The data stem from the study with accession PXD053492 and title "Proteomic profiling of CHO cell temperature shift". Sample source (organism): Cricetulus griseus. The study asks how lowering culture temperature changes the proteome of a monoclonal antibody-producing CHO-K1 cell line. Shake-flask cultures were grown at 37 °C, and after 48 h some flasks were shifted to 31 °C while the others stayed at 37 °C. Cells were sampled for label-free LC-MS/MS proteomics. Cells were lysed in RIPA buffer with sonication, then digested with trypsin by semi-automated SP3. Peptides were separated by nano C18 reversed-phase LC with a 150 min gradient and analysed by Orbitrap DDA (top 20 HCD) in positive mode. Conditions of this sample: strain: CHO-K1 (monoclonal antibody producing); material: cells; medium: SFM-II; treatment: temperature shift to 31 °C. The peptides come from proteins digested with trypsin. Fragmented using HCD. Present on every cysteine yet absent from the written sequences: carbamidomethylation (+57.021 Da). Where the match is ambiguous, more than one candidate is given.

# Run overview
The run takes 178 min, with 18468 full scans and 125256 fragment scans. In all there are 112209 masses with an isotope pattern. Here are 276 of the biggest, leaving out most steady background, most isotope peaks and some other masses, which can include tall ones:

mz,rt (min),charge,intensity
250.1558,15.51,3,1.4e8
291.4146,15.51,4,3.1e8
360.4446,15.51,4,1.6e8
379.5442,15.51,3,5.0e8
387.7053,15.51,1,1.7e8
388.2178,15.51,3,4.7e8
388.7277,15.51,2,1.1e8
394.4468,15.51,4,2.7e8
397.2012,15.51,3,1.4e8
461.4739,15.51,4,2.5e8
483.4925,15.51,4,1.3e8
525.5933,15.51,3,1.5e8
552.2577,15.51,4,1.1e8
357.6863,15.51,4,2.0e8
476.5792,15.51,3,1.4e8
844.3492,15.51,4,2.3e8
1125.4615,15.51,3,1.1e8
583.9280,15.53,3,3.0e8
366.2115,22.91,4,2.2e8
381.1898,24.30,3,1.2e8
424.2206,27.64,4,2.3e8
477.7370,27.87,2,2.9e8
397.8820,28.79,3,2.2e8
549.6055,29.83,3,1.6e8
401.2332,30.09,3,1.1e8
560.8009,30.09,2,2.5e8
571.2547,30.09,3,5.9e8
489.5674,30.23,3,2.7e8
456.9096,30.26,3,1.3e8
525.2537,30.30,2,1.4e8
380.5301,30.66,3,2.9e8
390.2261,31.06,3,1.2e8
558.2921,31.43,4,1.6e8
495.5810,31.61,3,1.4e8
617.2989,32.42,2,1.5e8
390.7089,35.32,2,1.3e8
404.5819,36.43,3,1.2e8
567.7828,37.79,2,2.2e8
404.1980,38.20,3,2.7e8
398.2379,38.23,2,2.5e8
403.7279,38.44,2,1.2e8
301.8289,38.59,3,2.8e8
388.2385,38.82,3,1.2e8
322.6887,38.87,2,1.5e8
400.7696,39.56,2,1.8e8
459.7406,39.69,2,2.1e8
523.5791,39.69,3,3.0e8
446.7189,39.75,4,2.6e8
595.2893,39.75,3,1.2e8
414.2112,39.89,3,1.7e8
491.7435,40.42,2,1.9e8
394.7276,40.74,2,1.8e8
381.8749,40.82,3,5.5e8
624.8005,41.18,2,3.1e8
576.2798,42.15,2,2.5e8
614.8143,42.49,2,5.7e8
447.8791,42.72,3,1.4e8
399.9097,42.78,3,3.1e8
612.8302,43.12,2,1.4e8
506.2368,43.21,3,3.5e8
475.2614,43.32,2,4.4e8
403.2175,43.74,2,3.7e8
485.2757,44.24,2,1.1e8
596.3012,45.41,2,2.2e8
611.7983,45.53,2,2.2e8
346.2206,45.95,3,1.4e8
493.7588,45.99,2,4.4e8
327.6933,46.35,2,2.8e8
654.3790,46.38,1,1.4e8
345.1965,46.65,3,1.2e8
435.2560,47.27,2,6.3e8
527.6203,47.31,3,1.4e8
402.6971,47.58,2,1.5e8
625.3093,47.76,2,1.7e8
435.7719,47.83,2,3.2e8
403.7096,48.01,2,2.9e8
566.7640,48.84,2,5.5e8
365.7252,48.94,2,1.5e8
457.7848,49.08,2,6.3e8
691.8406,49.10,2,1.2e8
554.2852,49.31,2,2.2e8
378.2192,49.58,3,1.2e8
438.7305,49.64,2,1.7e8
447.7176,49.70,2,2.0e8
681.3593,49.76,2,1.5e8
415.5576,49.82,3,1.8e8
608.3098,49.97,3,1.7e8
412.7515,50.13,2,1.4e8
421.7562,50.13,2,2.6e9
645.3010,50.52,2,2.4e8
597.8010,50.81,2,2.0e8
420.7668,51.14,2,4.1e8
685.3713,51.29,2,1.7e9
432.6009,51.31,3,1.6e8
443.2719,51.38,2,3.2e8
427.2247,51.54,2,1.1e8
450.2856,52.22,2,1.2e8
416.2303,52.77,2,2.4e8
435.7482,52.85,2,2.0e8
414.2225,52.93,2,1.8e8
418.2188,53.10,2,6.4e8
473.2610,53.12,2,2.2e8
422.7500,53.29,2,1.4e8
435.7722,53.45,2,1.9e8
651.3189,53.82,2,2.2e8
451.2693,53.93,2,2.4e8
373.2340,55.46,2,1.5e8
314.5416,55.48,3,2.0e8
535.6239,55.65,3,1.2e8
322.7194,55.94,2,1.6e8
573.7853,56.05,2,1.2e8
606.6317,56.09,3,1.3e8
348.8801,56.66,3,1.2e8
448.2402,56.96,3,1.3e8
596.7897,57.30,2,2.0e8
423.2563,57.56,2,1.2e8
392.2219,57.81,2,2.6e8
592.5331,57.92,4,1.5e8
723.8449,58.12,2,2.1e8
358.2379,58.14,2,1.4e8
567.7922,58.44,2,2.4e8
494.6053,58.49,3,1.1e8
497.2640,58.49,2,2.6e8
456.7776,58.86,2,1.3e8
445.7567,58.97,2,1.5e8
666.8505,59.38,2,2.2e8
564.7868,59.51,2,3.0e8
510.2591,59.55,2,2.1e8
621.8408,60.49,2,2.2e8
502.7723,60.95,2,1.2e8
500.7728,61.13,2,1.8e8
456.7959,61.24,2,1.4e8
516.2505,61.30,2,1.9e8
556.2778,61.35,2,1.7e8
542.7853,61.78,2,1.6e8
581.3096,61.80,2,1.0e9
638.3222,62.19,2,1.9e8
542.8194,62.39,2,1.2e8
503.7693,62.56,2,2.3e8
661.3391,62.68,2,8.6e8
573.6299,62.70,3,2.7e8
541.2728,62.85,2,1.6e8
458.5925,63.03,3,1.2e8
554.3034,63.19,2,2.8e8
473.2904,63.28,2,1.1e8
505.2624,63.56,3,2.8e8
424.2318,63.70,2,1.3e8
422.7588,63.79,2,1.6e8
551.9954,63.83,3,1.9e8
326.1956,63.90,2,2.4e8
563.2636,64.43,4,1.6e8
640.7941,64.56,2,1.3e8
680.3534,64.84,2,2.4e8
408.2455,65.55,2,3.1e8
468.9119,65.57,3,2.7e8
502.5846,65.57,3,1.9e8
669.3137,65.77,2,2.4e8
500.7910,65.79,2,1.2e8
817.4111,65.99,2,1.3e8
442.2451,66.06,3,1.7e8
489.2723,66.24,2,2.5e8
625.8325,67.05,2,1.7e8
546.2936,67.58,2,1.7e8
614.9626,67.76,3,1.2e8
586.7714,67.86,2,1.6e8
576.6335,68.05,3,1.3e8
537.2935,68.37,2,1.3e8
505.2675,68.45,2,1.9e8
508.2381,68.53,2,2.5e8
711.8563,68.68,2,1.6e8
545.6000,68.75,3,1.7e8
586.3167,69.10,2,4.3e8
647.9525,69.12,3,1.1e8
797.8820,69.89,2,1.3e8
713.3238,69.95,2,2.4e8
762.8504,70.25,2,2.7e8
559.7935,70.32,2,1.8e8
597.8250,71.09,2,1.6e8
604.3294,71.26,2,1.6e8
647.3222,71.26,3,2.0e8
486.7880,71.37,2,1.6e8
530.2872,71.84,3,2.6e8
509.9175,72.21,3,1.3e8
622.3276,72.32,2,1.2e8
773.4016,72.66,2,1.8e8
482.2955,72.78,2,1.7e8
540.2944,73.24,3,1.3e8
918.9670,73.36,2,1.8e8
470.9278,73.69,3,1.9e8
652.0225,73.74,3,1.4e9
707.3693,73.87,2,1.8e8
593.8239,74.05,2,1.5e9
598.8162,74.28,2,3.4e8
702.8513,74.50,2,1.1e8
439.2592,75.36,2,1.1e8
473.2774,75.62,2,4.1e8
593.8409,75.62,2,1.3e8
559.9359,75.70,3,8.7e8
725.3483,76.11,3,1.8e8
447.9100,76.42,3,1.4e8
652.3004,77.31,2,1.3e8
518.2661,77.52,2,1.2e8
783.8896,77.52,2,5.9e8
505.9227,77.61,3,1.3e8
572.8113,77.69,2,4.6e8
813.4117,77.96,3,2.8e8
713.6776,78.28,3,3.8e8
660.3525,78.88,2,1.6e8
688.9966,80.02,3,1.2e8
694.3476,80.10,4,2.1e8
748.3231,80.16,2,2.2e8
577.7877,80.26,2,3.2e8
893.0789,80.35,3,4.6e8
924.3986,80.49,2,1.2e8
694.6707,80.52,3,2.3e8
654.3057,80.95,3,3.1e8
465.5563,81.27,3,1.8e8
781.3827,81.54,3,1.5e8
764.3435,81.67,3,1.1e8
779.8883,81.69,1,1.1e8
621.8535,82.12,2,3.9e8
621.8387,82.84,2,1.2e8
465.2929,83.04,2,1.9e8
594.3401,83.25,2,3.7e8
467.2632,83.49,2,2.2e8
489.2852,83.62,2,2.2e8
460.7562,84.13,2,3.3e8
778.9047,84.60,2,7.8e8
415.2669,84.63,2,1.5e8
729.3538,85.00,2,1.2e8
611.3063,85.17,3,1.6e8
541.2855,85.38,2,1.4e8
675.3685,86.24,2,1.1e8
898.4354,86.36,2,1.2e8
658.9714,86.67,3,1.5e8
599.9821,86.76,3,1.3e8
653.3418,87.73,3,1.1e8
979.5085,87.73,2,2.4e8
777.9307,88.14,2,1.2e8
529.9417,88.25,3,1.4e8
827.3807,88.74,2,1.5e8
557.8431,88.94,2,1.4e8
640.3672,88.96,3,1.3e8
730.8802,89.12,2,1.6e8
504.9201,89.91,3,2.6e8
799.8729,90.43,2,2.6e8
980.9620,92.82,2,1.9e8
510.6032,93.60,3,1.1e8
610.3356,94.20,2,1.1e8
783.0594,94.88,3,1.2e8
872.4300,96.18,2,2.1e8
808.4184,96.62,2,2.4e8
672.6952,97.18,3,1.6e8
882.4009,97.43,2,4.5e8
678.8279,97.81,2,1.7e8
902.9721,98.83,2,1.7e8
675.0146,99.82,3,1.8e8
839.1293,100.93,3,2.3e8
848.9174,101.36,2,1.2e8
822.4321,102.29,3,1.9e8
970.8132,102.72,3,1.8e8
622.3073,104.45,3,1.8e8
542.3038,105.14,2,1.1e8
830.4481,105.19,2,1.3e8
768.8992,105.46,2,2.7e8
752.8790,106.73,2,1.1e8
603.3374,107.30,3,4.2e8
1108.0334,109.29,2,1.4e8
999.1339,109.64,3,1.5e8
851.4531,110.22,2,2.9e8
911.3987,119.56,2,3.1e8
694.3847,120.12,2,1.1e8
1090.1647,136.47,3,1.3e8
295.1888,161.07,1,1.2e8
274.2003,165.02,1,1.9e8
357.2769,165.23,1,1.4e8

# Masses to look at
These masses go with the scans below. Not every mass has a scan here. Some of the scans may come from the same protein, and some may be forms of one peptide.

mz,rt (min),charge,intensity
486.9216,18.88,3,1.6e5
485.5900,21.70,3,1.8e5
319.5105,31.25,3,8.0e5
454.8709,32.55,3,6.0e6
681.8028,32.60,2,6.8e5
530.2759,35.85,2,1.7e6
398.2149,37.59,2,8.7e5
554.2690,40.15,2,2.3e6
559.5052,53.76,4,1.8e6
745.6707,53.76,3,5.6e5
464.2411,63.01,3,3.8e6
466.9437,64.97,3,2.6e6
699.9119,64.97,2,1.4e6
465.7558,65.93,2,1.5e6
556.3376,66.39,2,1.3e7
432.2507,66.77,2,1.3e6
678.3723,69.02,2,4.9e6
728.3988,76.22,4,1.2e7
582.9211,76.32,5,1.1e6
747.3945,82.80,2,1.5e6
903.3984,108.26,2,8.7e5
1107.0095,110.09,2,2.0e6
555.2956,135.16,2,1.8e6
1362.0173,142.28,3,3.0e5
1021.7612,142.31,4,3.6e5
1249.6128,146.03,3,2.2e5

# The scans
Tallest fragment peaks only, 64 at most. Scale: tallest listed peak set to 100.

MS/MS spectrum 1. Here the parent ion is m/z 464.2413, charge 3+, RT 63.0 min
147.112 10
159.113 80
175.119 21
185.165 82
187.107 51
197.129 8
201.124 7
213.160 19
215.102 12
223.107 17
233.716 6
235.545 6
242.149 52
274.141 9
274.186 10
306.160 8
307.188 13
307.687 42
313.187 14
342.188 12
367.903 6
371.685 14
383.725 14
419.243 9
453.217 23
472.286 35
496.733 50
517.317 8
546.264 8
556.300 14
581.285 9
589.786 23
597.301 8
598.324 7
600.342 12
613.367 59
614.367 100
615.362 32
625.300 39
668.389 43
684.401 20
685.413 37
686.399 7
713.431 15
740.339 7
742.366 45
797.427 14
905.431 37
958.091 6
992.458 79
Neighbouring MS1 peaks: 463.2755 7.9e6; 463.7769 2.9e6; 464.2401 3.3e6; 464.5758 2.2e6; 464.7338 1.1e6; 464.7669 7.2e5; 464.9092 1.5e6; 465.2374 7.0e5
Peak assignments:
ion	m/z
y(1)	175.119
y(2)	306.160
y(3)	419.243
y(4)	556.300
y(6)	742.366
y(6)++	371.685
y(7)	905.431
y(7)++	453.217
y(8)	992.458
y(8)++	496.733
y(9)++	546.264
y(10)++	589.786
b(2)	213.160
a(2)	185.165
internal SVS	274.141
Matches:
1) VISVSYGEHLMR	0.99
Another precursor seems to contribute: AGLAPLEVR/2 at m/z 463.28, with b(3) 242.149, y(2) 274.186, b(4) 313.187, y(5) 613.367, y(6) 684.401

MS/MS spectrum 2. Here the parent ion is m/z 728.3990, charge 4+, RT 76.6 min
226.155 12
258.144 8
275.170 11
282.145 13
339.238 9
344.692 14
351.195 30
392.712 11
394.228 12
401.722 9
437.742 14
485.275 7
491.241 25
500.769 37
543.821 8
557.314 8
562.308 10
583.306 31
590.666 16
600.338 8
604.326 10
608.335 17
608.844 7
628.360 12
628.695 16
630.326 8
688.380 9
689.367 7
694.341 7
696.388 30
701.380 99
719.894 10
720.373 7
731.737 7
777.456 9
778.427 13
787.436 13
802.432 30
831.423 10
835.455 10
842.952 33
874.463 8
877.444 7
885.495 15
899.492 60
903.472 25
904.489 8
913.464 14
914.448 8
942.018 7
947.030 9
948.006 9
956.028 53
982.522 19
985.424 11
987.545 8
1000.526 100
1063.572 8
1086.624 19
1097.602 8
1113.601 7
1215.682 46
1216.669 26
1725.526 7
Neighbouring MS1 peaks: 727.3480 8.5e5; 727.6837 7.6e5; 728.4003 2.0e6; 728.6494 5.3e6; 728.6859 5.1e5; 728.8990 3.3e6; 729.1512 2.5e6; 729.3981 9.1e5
Peak assignments:
ion	m/z
y(2)	275.170
y(4)	491.241
y(5)	604.326
y(6)	701.380
y(6)++	351.195
y(7)	802.432
y(7)++	401.722
y(8)	903.472
y(9)	1000.526
y(9)++	500.769
y(10)	1113.601
y(10)++	557.314
b(2)	226.155
b(3)	339.238
b(6)	688.380
b(6)++	344.692
b(7)	787.436
b(7)++	394.228
b(8)	874.463
b(8)++	437.742
b(9)	987.545
b(10)	1086.624
b(10)++	543.821
b(11)	1215.682
b(11)++	608.335
b(14)++	778.427
b(15)++	842.952
b(15)+++	562.308
b(16)++	899.492
b(17)++	956.028
y(2)-NH3	258.144
y(7)-H2O++	392.712
y(9)-H2O	982.522
b(9)-H2O++	485.275
b(17)-H2O++	947.030
internal PKDEI	583.306
internal PKDEIL	696.388
Matches:
1) KPLPDHVSIVEPKDEILPTTPISEQK	0.99

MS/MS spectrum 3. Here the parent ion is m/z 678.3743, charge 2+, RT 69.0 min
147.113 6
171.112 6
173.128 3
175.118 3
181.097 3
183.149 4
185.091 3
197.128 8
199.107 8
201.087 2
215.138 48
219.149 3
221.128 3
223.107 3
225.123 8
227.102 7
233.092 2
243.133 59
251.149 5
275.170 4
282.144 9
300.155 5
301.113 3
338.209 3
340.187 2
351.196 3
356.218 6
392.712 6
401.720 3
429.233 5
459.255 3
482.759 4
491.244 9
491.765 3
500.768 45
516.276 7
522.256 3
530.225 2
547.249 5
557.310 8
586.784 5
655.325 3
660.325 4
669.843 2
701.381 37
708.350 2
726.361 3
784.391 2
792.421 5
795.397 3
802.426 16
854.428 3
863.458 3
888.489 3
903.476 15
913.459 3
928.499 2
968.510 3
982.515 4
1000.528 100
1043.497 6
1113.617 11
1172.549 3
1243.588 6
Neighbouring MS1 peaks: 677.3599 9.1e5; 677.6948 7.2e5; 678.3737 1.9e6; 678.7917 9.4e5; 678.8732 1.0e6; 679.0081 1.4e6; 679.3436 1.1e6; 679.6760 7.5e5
Relative to scan 2, the neutral mass is about 1554.83 Da lighter. The peaks in common include scan 2's y(6)++, y(7), y(7)++, y(8), y(9), y(9)++, y(10) and y(10)++.
Peak assignments:
ion	m/z
y(1)	147.113
y(2)	275.170
y(4)	491.244
y(6)	701.381
y(6)++	351.196
y(7)	802.426
y(7)++	401.720
y(8)	903.476
y(9)	1000.528
y(9)++	500.768
y(10)	1113.617
y(10)++	557.310
b(2)	243.133
b(3)	356.218
y(7)-H2O++	392.712
y(9)-H2O	982.515
y(9)-H2O++	491.765
b(2)-H2O	225.123
b(3)-H2O	338.209
a(2)	215.138
internal PT-CO	171.112
internal PT-H2O	181.097
internal PT	199.107
internal PTT-H2O	282.144
internal PTT	300.155
Matches:
1) EILPTTPISEQK	0.99

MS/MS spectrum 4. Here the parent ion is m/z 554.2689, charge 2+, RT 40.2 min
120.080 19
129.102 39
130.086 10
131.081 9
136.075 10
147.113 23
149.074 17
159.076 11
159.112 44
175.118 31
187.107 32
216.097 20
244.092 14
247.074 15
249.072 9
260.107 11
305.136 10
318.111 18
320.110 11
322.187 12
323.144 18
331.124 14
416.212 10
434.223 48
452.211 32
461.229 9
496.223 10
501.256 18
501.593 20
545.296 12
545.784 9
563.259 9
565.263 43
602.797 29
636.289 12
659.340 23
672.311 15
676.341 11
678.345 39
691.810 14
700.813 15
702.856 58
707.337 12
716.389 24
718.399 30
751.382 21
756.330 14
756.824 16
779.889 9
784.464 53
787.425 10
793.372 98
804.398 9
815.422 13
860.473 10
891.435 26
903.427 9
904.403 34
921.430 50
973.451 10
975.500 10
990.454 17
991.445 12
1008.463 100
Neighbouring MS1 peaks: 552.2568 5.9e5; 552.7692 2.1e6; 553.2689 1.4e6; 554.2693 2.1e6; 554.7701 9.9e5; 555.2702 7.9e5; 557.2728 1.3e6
Peak assignments:
ion	m/z
y(1)	147.113
y(4)	434.223
y(5)	565.263
y(6)	678.345
y(7)	793.372
y(8)	921.430
y(9)	1008.463
b(2)	187.107
y(1)-H2O	129.102
y(1)-NH3	130.086
y(4)-H2O	416.212
y(8)-H2O	903.427
y(8)-NH3	904.403
y(8)-H2O++	452.211
y(9)-H2O	990.454
y(9)-NH3	991.445
y(9)-NH3++	496.223
a(2)	159.112
internal GT-CO	131.081
internal GT	159.076
internal SQ	216.097
internal QD	244.092
internal SQD	331.124
Matches:
1) VSQDLMGTEK	0.99

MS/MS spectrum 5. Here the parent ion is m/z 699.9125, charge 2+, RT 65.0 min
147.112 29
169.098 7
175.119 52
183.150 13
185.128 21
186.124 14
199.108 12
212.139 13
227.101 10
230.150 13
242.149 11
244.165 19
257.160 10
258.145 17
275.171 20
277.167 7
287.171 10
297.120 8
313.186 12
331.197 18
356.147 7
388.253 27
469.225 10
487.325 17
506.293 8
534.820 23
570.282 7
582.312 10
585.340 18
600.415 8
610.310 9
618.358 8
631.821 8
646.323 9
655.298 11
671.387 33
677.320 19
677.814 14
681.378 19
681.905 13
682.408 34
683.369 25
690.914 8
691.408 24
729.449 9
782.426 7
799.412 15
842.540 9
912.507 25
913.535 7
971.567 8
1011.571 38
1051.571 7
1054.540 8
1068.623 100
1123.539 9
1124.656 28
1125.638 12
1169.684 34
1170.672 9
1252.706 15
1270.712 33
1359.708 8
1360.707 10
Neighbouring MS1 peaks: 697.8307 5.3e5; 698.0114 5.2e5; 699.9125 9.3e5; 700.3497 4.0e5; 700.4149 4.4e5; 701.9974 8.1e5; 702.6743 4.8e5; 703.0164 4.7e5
Peak assignments:
ion	m/z
y(1)	147.112
y(2)	275.171
y(3)	388.253
y(4)	487.325
y(5)	600.415
y(6)	729.449
y(7)	842.540
y(8)	971.567
y(9)	1068.623
y(9)++	534.820
y(10)	1169.684
y(10)++	585.340
y(11)	1270.712
b(2)	230.150
b(3)	331.197
b(7)	799.412
b(8)	912.507
b(9)	1011.571
b(9)++	506.293
b(10)	1124.656
b(11)	1252.706
y(2)-H2O	257.160
y(2)-NH3	258.145
b(2)-H2O	212.139
b(3)-H2O	313.186
b(11)-NH3++	618.358
parent-H2O++	690.914
parent-NH3++	691.408
internal TP	199.108
internal PE	227.101
internal LQ	242.149
internal PELE	469.225
internal PELEI	582.312
internal PELEIV	681.378
Matches:
1) KTTPELEIVLQK	0.99

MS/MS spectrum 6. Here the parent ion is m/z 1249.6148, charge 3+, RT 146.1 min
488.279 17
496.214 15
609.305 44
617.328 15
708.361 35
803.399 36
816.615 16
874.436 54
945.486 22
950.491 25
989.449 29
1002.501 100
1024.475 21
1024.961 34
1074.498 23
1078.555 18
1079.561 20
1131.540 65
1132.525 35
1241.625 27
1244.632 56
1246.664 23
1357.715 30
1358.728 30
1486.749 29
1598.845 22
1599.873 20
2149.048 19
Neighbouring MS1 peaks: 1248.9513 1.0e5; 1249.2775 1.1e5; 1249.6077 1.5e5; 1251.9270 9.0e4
Peak assignments:
ion	m/z
y(4)	488.279
y(5)	617.328
y(6)	803.399
y(7)	874.436
y(8)	945.486
y(9)	1002.501
y(10)	1131.540
y(11)	1244.632
y(12)	1357.715
y(14)	1598.845
b(5)	496.214
b(6)	609.305
b(7)	708.361
b(9)	950.491
b(10)	1078.555
b(11)	1241.625
b(17)++	989.449
b(18)++	1024.961
b(19)++	1074.498
b(10) isotope	1079.561
y(12) isotope	1358.728
Matches:
1) HSEAAIVLEQYAQ(deam)DYEEAVLQLLEGAAWEEALR via the M+1 peak	0.45
2) HSEAAIVLEQYAQDYEEAVLQLLEGAAWEEALR via the M+2 peak	0.45

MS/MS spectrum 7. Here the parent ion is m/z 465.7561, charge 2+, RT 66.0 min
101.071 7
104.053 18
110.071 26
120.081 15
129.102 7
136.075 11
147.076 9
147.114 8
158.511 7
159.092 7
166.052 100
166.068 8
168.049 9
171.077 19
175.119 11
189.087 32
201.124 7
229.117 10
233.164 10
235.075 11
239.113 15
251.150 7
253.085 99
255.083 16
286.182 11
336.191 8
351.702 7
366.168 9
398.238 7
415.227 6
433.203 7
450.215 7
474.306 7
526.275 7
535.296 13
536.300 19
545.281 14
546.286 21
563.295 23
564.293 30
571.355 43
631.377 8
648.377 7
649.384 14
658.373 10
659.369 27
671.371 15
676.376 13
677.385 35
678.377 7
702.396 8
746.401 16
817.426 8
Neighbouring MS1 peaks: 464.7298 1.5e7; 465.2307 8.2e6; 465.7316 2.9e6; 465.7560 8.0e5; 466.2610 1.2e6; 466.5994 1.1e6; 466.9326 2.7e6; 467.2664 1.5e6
Peak assignments:
ion	m/z
y(1)	175.119
y(4)	474.306
y(5)	571.355
y(5)++	286.182
y(6)	702.396
y(6)++	351.702
y(7)	817.426
b(2)	229.117
a(2)	201.124
imm. M	104.053
Matches:
1) LDMPVTVR	0.90

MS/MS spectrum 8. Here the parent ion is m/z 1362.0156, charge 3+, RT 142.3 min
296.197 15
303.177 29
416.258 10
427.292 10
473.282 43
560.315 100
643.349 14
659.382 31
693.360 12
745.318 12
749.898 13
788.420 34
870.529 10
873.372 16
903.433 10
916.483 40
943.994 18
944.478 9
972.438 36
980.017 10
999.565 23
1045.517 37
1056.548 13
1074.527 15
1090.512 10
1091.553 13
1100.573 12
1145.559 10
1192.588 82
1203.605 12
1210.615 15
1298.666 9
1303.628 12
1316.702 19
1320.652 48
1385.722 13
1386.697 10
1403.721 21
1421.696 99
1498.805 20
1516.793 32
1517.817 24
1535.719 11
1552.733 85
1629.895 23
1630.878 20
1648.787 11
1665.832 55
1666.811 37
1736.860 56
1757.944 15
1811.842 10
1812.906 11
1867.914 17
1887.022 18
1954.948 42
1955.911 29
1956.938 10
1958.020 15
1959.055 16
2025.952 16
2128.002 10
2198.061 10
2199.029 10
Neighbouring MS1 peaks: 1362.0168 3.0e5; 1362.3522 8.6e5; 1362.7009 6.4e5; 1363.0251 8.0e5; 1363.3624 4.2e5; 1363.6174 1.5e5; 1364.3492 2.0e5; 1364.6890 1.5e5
Peak assignments:
ion	m/z
y(2)	303.177
y(3)	416.258
y(4)	473.282
y(5)	560.315
y(6)	659.382
y(7)	788.420
y(8)	916.483
y(9)	1045.517
y(10)	1192.588
y(11)	1320.652
y(12)	1421.696
y(13)	1552.733
y(14)	1665.832
y(15)	1736.860
y(16)	1867.914
y(17)	1954.948
y(18)	2025.952
y(20)	2198.061
b(4)	427.292
b(8)	870.529
b(9)	999.565
b(12)	1316.702
b(13)	1403.721
b(14)	1516.793
b(15)	1629.895
b(16)	1757.944
b(17)	1887.022
b(17)++	943.994
b(18)	1958.020
b(30)++	1648.787
y(11)-NH3	1303.628
y(13)-NH3	1535.719
y(20)-H2O++	1090.512
b(3)-H2O	296.197
b(12)-H2O	1298.666
b(13)-H2O	1385.722
b(13)-NH3	1386.697
b(13)-H2O++	693.360
b(14)-H2O	1498.805
b(14)-H2O++	749.898
b(20)-H2O++	1056.548
b(21)-NH3++	1100.573
Matches:
1) ISLISDKLESTESILQEATASMALMTQFEQEVSGLQR	0.99

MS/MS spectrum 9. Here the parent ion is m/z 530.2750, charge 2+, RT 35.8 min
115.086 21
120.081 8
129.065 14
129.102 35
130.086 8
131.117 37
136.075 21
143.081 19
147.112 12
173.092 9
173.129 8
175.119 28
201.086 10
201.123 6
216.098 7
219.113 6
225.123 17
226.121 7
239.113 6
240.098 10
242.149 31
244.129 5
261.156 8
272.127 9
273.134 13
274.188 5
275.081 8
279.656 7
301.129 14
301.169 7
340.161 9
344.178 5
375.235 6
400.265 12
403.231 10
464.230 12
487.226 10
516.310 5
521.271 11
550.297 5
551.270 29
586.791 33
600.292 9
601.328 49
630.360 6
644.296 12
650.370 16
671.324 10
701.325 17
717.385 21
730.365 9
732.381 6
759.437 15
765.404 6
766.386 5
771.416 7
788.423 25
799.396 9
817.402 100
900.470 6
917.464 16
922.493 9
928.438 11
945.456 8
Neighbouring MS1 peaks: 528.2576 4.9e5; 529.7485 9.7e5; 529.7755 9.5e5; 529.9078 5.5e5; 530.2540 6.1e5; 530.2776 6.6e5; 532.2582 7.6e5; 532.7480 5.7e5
Peak assignments:
ion	m/z
y(1)	175.119
y(2)	274.188
y(3)	403.231
y(4)	516.310
y(5)	630.360
y(6)	717.385
y(7)	788.423
y(8)	917.464
b(2)	143.081
b(3)	272.127
a(2)	115.086
a(3)	244.129
parent-H2O++	521.271
Matches:
1) AAEASNLEVR	0.99

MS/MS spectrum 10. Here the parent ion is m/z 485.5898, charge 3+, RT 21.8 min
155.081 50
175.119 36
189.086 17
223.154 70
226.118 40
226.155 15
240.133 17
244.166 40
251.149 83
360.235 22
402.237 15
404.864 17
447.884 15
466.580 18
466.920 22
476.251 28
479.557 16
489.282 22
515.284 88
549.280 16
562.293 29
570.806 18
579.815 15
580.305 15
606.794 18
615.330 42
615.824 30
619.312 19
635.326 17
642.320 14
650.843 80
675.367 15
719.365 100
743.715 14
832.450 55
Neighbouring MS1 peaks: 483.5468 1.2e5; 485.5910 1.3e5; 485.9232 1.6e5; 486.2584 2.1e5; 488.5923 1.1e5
Peak assignments:
ion	m/z
y(3)	360.235
y(5)	562.293
y(6)	675.367
y(7)++	402.237
y(9)++	515.284
y(10)++	579.815
y(11)++	615.330
y(12)++	650.843
y(13)+++	466.580
b(2)	155.081
b(3)	226.118
y(10)-H2O++	570.806
y(12)-NH3++	642.320
internal PAA	240.133
Matches:
1) GPAAEPEKLSDGRK	0.99

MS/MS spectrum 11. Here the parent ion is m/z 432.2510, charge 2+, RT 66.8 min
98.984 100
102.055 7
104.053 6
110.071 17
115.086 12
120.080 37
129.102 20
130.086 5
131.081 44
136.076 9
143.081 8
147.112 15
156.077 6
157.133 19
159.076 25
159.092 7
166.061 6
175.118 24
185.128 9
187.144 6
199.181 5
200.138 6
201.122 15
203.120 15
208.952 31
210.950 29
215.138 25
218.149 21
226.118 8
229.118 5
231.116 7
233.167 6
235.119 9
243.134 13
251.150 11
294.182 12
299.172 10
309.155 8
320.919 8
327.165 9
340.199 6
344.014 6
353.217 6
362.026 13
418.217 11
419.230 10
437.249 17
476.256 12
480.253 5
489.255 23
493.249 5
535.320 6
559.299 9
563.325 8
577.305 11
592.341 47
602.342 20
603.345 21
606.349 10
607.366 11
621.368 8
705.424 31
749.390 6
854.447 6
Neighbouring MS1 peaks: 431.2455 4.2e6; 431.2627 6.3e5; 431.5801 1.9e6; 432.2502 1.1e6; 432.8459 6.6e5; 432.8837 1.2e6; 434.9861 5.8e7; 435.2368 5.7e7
Peak assignments:
ion	m/z
y(1)	147.112
y(2)	294.182
y(5)	535.320
y(6)	592.341
y(7)	705.424
y(7)++	353.217
b(2)	159.076
y(1)-H2O	129.102
y(1)-NH3	130.086
a(2)	131.081
internal ALGG	299.172
imm. F	120.080
Matches:
1) SALGGALFK	0.85

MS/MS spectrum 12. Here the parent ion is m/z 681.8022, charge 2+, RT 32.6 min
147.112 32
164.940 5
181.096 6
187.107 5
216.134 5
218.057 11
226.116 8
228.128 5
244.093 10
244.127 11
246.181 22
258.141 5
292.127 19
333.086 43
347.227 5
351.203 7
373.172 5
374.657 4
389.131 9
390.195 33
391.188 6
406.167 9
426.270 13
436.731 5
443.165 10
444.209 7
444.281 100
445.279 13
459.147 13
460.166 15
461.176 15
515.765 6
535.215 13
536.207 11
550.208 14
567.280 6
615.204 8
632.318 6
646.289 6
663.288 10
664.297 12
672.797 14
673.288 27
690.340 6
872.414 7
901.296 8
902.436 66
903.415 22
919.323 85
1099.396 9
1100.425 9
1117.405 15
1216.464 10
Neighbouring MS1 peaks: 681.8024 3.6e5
Peak assignments:
ion	m/z
y(1)	147.112
y(2)	246.181
y(3)	347.227
y(4)	444.281
y(6)	690.340
y(8)	902.436
y(9)++	515.765
b(2)	218.057
b(3)	333.086
b(4)	461.176
b(8)	919.323
b(8)++	460.166
y(4)-H2O	426.270
b(4)-H2O	443.165
b(10)-H2O++	550.208
parent-H2O++	672.797
parent-NH3++	673.288
internal DK-CO	216.134
internal DK	244.127
Matches:
1) CGDKPDMDPTVK	0.99

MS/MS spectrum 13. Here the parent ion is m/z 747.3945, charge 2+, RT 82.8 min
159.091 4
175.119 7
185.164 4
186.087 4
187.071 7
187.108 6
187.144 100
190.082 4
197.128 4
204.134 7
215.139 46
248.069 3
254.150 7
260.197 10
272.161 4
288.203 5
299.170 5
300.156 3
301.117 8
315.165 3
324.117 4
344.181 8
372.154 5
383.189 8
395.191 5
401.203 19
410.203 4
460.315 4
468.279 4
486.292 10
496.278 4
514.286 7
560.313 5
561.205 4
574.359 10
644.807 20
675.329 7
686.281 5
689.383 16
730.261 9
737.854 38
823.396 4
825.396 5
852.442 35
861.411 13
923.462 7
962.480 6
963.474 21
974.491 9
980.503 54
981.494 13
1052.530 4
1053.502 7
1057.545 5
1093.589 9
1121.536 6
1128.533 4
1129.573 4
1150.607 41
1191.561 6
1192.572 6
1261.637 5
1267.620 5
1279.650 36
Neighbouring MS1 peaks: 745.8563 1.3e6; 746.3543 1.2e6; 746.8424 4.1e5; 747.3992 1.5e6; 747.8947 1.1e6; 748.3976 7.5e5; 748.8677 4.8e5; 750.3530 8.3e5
Peak assignments:
ion	m/z
y(2)	260.197
y(4)	460.315
y(5)	574.359
y(6)	689.383
y(7)	852.442
y(8)	980.503
y(9)	1093.589
y(10)	1150.607
y(11)	1279.650
b(2)	215.139
b(3)	344.181
b(4)	401.203
b(5)	514.286
y(8)-NH3	963.474
y(11)-H2O	1261.637
b(2)-H2O	197.128
b(4)-H2O	383.189
b(5)-H2O	496.278
a(2)	187.144
a(5)	486.292
internal EG	187.071
internal GIQ	299.170
internal LEG	300.156
internal NSI	315.165
Matches:
1) TLEGIQYDNSILK	0.99

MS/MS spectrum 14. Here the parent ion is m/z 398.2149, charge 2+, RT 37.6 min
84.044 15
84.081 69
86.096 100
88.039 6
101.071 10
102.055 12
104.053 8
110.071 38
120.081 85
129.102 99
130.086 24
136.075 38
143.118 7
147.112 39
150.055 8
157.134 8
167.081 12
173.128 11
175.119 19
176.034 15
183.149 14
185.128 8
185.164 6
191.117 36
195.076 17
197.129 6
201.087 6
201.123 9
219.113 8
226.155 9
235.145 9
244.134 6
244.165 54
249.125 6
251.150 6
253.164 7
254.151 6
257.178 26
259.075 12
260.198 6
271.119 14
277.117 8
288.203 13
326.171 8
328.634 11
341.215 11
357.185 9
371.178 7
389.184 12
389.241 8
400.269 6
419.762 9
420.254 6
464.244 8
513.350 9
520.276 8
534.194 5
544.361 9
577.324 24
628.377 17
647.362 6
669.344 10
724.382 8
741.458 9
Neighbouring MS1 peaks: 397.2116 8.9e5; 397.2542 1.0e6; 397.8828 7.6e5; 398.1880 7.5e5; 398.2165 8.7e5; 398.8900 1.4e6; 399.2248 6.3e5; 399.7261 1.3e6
Peak assignments:
ion	m/z
y(1)	147.112
y(2)	260.198
y(5)	577.324
y(6)	724.382
b(2)	219.113
y(1)-H2O	129.102
y(1)-NH3	130.086
a(2)	191.117
imm. E-H2O	84.044
imm. K-NH3	84.081
imm. L/I	86.096
imm. E	102.055
imm. F	120.081
Matches:
1) AFESTLK	0.85

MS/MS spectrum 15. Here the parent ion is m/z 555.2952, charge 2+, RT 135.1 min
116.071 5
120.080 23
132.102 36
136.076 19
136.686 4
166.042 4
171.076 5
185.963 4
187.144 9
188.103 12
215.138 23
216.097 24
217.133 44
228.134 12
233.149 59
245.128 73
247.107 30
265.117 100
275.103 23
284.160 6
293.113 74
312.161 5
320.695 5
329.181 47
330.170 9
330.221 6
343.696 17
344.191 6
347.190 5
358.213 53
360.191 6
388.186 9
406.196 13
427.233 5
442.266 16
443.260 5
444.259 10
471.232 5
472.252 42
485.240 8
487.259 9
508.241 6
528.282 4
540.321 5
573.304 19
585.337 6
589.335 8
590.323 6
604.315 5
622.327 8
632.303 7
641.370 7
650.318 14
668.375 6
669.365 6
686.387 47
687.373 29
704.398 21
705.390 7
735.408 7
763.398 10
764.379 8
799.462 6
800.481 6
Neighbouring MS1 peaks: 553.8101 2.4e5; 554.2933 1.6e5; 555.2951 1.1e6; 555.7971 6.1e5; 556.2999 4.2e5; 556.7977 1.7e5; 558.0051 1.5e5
Peak assignments:
ion	m/z
y(1)	132.102
y(2)	233.149
y(3)	347.190
y(6)	704.398
b(2)	293.113
b(3)	406.196
b(5)	650.318
b(6)	763.398
y(2)-H2O	215.138
y(3)-H2O	329.181
y(4)-H2O	442.266
y(5)-H2O	589.335
y(5)-NH3	590.323
y(6)-H2O	686.387
y(6)-NH3	687.373
y(7)-H2O	799.462
b(2)-H2O	275.103
b(3)-H2O	388.186
b(4)-H2O	485.240
b(5)-H2O	632.303
a(2)	265.117
a(6)	735.408
internal NT-CO	188.103
internal NT	216.097
internal PF-CO	217.133
internal LN	228.134
internal PF	245.128
internal LPF	358.213
internal PFLN	472.252
internal PFLNT	573.304
imm. F	120.080
imm. Y	136.076
Matches:
1) EYLPFLNTL	0.99

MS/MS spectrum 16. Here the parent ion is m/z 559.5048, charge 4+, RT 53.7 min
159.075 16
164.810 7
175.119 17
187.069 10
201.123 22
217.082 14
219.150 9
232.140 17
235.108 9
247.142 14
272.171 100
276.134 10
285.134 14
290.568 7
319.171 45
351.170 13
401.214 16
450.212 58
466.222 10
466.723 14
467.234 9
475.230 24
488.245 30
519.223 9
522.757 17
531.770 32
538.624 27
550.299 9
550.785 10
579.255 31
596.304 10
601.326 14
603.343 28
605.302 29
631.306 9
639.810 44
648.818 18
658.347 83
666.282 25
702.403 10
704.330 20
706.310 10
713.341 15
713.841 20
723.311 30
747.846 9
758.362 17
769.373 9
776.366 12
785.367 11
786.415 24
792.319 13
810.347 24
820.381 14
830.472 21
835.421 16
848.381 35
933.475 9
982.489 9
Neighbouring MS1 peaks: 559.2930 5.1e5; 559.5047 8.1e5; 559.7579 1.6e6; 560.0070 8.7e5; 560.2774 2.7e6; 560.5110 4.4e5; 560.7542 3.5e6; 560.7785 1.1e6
Peak assignments:
ion	m/z
y(1)	175.119
y(2)	232.140
y(3)	319.171
y(4)	450.212
y(5)	579.255
y(6)	666.282
y(7)	723.311
y(8)	810.347
b(9)++	475.230
b(10)++	531.770
b(11)++	605.302
b(12)++	648.818
b(13)++	713.341
b(15)++	785.367
y(8)-H2O	792.319
b(9)-H2O++	466.222
b(10)-H2O++	522.757
b(11)-H2O++	596.304
b(12)-H2O++	639.810
b(13)-H2O++	704.330
b(14)-H2O++	747.846
b(15)-H2O++	776.366
b(16)-NH3++	820.381
a(2)	201.123
internal SE	217.082
internal FS	235.108
b(13)++ isotope	713.841
Matches:
1) EVAHRPGSDLFSESGSEMSGR	0.99

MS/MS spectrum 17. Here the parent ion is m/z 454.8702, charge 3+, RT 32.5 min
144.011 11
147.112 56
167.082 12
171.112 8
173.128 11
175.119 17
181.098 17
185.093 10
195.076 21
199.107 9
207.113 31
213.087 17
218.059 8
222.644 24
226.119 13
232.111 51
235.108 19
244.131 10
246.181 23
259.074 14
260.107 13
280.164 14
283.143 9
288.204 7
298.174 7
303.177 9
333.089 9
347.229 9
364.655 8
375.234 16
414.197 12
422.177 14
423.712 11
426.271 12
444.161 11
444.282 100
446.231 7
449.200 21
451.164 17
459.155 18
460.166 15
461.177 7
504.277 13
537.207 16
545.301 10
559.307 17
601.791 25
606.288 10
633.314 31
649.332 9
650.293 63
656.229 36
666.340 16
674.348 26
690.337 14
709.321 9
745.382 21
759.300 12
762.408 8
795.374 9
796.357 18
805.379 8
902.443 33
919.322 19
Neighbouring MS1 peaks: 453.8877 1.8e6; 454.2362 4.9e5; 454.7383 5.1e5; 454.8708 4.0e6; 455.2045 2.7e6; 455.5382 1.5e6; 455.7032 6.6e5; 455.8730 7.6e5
Same neutral mass as scan 12, in a different charge state and at about the same time. Recurring here: scan 12's b(8), b(8)++, y(1), y(2), y(3), y(4), y(6) and y(8).
Peak assignments:
ion	m/z
y(1)	147.112
y(2)	246.181
y(3)	347.229
y(4)	444.282
y(4)++	222.644
y(5)	559.307
y(6)	690.337
y(7)	805.379
y(8)	902.443
y(11)++	601.791
b(2)	218.059
b(3)	333.089
b(4)	461.177
b(8)	919.322
b(8)++	460.166
y(4)-H2O	426.271
b(4)-NH3	444.161
b(6)-NH3	656.229
b(8)-H2O++	451.164
parent-NH3+++	449.200
internal PT-CO	171.112
internal PT-H2O	181.098
internal PD-CO	185.093
internal PT	199.107
internal PD	213.087
internal DK	244.131
internal PTV-H2O	280.164
internal PTV	298.174
internal PDMD	459.155
Matches:
1) CGDKPDMDPTVK	0.99

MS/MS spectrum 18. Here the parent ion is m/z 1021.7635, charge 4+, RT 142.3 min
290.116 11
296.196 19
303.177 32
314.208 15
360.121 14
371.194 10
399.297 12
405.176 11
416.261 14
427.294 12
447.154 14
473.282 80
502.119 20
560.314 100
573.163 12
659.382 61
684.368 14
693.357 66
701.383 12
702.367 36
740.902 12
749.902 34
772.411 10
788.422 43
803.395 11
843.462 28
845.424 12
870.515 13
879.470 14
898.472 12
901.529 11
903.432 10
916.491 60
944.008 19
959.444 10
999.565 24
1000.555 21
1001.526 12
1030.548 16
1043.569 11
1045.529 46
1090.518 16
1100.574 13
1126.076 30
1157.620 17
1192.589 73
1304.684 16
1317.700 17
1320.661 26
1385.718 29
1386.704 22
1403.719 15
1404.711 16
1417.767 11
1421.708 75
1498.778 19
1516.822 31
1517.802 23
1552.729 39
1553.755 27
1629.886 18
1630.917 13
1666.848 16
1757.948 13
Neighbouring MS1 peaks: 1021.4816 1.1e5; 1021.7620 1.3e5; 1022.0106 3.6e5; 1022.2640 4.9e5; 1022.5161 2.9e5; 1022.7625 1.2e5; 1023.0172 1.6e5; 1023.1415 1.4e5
Same neutral mass as scan 8, at another charge and at about the same time. Shared peaks include that scan's y(6), y(7), y(8), y(9), y(10), y(11), y(12) and y(13).
Peak assignments:
ion	m/z
y(2)	303.177
y(3)	416.261
y(4)	473.282
y(5)	560.314
y(6)	659.382
y(7)	788.422
y(8)	916.491
y(9)	1045.529
y(10)	1192.589
y(11)	1320.661
y(12)	1421.708
y(13)	1552.729
b(3)	314.208
b(4)	427.294
b(8)	870.515
b(9)	999.565
b(13)	1403.719
b(13)++	702.367
b(14)	1516.822
b(15)	1629.886
b(16)	1757.948
b(16)++	879.470
b(17)++	944.008
y(8)-H2O	898.472
y(20)-H2O++	1090.518
b(3)-H2O	296.196
b(13)-H2O	1385.718
b(13)-NH3	1386.704
b(13)-H2O++	693.357
b(14)-H2O	1498.778
b(14)-H2O++	749.902
b(21)-NH3++	1100.574
a(4)	399.297
internal ASM	290.116
internal LQE	371.194
internal QFE	405.176
b(13) isotope	1404.711
Matches:
1) ISLISDKLESTESILQEATASMALMTQFEQEVSGLQR	0.99

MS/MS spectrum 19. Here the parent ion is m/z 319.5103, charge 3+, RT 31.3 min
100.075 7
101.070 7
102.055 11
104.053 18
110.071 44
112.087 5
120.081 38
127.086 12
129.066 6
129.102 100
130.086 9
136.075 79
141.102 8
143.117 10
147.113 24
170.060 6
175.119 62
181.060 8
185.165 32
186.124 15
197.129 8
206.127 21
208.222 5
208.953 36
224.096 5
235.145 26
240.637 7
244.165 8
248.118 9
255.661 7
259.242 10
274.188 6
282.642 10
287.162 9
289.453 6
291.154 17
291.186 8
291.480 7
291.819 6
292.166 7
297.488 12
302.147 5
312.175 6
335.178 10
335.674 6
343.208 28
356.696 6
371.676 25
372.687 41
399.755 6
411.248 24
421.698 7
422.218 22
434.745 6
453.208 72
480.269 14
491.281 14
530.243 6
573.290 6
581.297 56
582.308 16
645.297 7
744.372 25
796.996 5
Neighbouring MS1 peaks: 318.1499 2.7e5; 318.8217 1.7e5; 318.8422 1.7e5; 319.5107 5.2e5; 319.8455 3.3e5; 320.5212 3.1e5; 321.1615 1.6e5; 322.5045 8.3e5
Peak assignments:
ion	m/z
y(1)	175.119
y(3)	453.208
y(4)	581.297
y(4)++	291.154
y(5)	744.372
y(5)++	372.687
y(6)++	422.218
y(4)-NH3++	282.642
a(2)	185.165
imm. R-NH3	112.087
imm. Y	136.075
Matches:
1) LVYKYDR	0.99

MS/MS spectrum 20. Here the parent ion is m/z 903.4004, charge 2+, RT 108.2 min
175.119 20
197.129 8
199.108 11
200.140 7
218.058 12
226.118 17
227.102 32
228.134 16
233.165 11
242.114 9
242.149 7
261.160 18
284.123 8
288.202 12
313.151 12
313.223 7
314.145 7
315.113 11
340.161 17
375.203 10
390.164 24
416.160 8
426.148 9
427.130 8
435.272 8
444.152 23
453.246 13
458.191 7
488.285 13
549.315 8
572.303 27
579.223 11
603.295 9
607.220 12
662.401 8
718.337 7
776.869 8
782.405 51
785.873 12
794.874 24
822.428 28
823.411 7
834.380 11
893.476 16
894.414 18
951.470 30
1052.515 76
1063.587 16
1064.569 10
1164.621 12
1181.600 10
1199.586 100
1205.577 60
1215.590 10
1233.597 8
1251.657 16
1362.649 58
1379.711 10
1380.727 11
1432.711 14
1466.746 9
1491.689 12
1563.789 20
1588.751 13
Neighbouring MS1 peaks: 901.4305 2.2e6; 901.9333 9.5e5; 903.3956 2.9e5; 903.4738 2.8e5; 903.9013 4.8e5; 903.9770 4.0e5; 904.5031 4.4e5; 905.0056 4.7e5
Peak assignments:
ion	m/z
y(1)	175.119
y(2)	288.202
y(3)	435.272
y(4)	549.315
y(5)	662.401
y(6)	822.428
y(7)	951.470
y(8)	1052.515
y(9)	1199.586
y(10)	1362.649
y(11)	1491.689
y(12)	1588.751
y(12)++	794.874
b(2)	218.058
b(3)	315.113
b(4)	444.152
b(5)	607.220
y(12)-H2O++	785.873
b(4)-H2O	426.148
a(4)	416.160
a(5)	579.223
internal PE-CO	199.108
internal LN-CO	200.140
internal PE	227.102
internal LN	228.134
internal FI-CO	233.165
internal FI	261.160
internal GPE	284.123
internal LNF	375.203
internal PEY	390.164
internal LNFI	488.285
Matches:
1) CGPEYFTECLNFIR	0.99

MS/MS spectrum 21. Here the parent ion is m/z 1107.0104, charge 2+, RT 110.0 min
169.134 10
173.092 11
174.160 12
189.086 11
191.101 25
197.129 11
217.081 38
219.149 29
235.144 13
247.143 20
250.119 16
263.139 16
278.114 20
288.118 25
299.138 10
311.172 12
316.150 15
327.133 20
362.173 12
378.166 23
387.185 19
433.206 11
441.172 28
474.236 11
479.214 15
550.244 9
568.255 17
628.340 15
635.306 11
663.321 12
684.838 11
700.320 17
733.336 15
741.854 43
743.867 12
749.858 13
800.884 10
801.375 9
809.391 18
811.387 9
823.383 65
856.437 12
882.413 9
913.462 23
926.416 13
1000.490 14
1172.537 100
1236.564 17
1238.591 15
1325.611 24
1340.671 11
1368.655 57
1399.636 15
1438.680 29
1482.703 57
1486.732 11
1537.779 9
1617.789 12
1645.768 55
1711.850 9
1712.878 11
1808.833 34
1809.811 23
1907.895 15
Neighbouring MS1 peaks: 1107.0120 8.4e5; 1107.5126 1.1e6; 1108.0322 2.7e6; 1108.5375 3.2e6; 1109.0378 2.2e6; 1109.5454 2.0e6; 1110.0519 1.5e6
Peak assignments:
ion	m/z
y(2)	191.101
y(5)	568.255
y(17)++	926.416
b(2)	247.143
b(3)	362.173
b(6)	663.321
b(8)	913.462
b(9)	1000.490
b(11)	1172.537
b(12)++	635.306
b(13)	1368.655
b(13)++	684.838
b(14)	1482.703
b(14)++	741.854
b(15)	1645.768
b(15)++	823.383
b(16)	1808.833
b(17)	1907.895
y(2)-H2O	173.092
y(3)-H2O	288.118
y(4)-H2O	387.185
y(5)-H2O	550.244
b(14)-NH3++	733.336
a(2)	219.149
a(13)	1340.671
internal PV-CO	169.134
internal DT-CO	189.086
internal PV	197.129
internal DT	217.081
internal YV-CO	235.144
internal NY-CO	250.119
internal YV	263.139
internal NY	278.114
internal YY-CO	299.138
internal PVN	311.172
internal VDT	316.150
internal YY	327.133
internal YVD	378.166
internal NYY	441.172
internal PVNY	474.236
internal YVDT	479.214
Matches:
1) FVDGLMIHSGDPVNYYVDTA	0.99

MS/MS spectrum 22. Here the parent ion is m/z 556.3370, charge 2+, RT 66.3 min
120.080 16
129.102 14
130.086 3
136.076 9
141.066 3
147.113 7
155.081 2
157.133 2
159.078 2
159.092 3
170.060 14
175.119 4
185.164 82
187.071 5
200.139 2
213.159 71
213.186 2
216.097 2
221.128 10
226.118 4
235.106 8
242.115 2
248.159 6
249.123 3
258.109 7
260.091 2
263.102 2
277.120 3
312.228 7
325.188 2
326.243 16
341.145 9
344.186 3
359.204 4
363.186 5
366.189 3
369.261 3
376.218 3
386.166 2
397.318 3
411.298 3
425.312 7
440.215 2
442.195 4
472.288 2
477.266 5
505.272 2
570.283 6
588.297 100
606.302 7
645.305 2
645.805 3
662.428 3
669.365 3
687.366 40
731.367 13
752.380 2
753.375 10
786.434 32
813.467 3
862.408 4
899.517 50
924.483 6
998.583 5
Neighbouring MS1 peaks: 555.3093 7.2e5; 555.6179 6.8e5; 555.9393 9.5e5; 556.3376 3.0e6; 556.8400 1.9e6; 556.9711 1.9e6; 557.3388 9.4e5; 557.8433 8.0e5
Peak assignments:
ion	m/z
y(1)	147.113
y(2)	248.159
y(3)	363.186
y(5)	588.297
y(6)	687.366
y(6)++	344.186
y(7)	786.434
y(8)	899.517
y(9)	998.583
b(2)	213.159
b(3)	326.243
b(4)	425.312
y(1)-H2O	129.102
y(1)-NH3	130.086
y(5)-H2O	570.283
a(2)	185.164
a(4)	397.318
internal PQ	226.118
internal VIV	312.228
internal VPQ	325.188
internal PQD	341.145
internal VIVV	411.298
internal VPQD	440.215
internal PQDT	442.195
Matches:
1) IVIVVPQDTK	0.99
Another precursor seems to contribute: ADALQAGASQFETSAAK/3 at m/z 555.94, with b(2) 187.071, b(3) 258.109, y(4) 376.218, y(5) 477.266, y(7) 753.375

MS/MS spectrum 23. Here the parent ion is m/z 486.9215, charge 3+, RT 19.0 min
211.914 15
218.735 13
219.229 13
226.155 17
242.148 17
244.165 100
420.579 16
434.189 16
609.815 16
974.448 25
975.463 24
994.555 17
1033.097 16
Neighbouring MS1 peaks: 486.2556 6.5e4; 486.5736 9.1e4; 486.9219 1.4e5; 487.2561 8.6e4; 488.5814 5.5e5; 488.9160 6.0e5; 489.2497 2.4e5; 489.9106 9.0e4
Peak assignments:
ion	m/z
y(2)	244.165
b(2)	242.148
y(2)-H2O	226.155
Matches:
1) IQTSNVTNKNDPK	0.60

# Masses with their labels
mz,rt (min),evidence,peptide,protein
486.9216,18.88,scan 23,IQTSNVTNKNDPK (uncertain),"Raly, if the peptide is right"
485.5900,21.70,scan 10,GPAAEPEKLSDGRK,Ikbip
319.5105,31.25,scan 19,LVYKYDR,Elp1
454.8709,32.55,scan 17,CGDKPDMDPTVK,Elp1
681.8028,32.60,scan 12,CGDKPDMDPTVK,Elp1
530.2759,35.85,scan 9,AAEASNLEVR,Arhgef2
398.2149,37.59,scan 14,AFESTLK,Elp1
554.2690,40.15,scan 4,VSQDLMGTEK,Ikbip
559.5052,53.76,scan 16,EVAHRPGSDLFSESGSEMSGR,Elp1
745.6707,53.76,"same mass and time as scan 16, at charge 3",EVAHRPGSDLFSESGSEMSGR,Elp1
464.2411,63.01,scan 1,VISVSYGEHLMR,Elp1
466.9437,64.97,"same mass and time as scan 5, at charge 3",KTTPELEIVLQK,Elp1
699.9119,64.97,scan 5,KTTPELEIVLQK,Elp1
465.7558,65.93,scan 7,LDMPVTVR,Arhgef2
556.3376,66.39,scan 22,IVIVVPQDTK,Elp1
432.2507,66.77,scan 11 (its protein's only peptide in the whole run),SALGGALFK,LOW QUALITY PROTEIN: dehydrogenase/reductase SDR family member on chromosome X homolog (A0A9J7GKV7) (rests on one peptide)
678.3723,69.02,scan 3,EILPTTPISEQK,Rps3
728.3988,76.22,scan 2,KPLPDHVSIVEPKDEILPTTPISEQK,Rps3
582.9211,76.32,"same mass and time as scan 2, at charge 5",KPLPDHVSIVEPKDEILPTTPISEQK,Rps3
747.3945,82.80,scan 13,TLEGIQYDNSILK,Ikbip
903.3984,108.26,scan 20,CGPEYFTECLNFIR,Elp1
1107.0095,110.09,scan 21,FVDGLMIHSGDPVNYYVDTA,Rps3
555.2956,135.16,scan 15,EYLPFLNTL,Elp1
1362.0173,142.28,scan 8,ISLISDKLESTESILQEATASMALMTQFEQEVSGLQR,Ikbip
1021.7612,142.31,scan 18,ISLISDKLESTESILQEATASMALMTQFEQEVSGLQR,Ikbip
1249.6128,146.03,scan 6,HSEAAIVLEQYAQ(deam)DYEEAVLQLLEGAAWEEALR via the M+1 peak (uncertain),Elp1

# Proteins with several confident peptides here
- Scans 1, 5, 6, 12, 14, 15, 16, 17, 19, 20 and 22: 10 peptides of Elongator complex protein 1 (Elp1, G3H9F5). These scans cover residues 453-464, 697-706, 846-857, 916-924, 953-966, 987-998, 1062-1101, 1156-1176 and 1253-1259 of its 1331 residues.
- Scans 2, 3 and 21: 3 peptides of Small ribosomal subunit protein uS3 (Rps3, A0A8C2QHB3). These scans cover residues 190-209 and 240-265 of its 281 residues.
- Scans 4, 8, 10, 13 and 18: 4 peptides of IKBKB interacting protein (Ikbip, G3I2N0). These scans cover residues 14-27, 90-126, 283-292 and 321-333 of its 373 residues.
- Scans 7 and 9: 2 peptides of Rho guanine nucleotide exchange factor 2 (Arhgef2, G3HGA3). These scans cover residues 874-883 and 954-961 of its 1031 residues.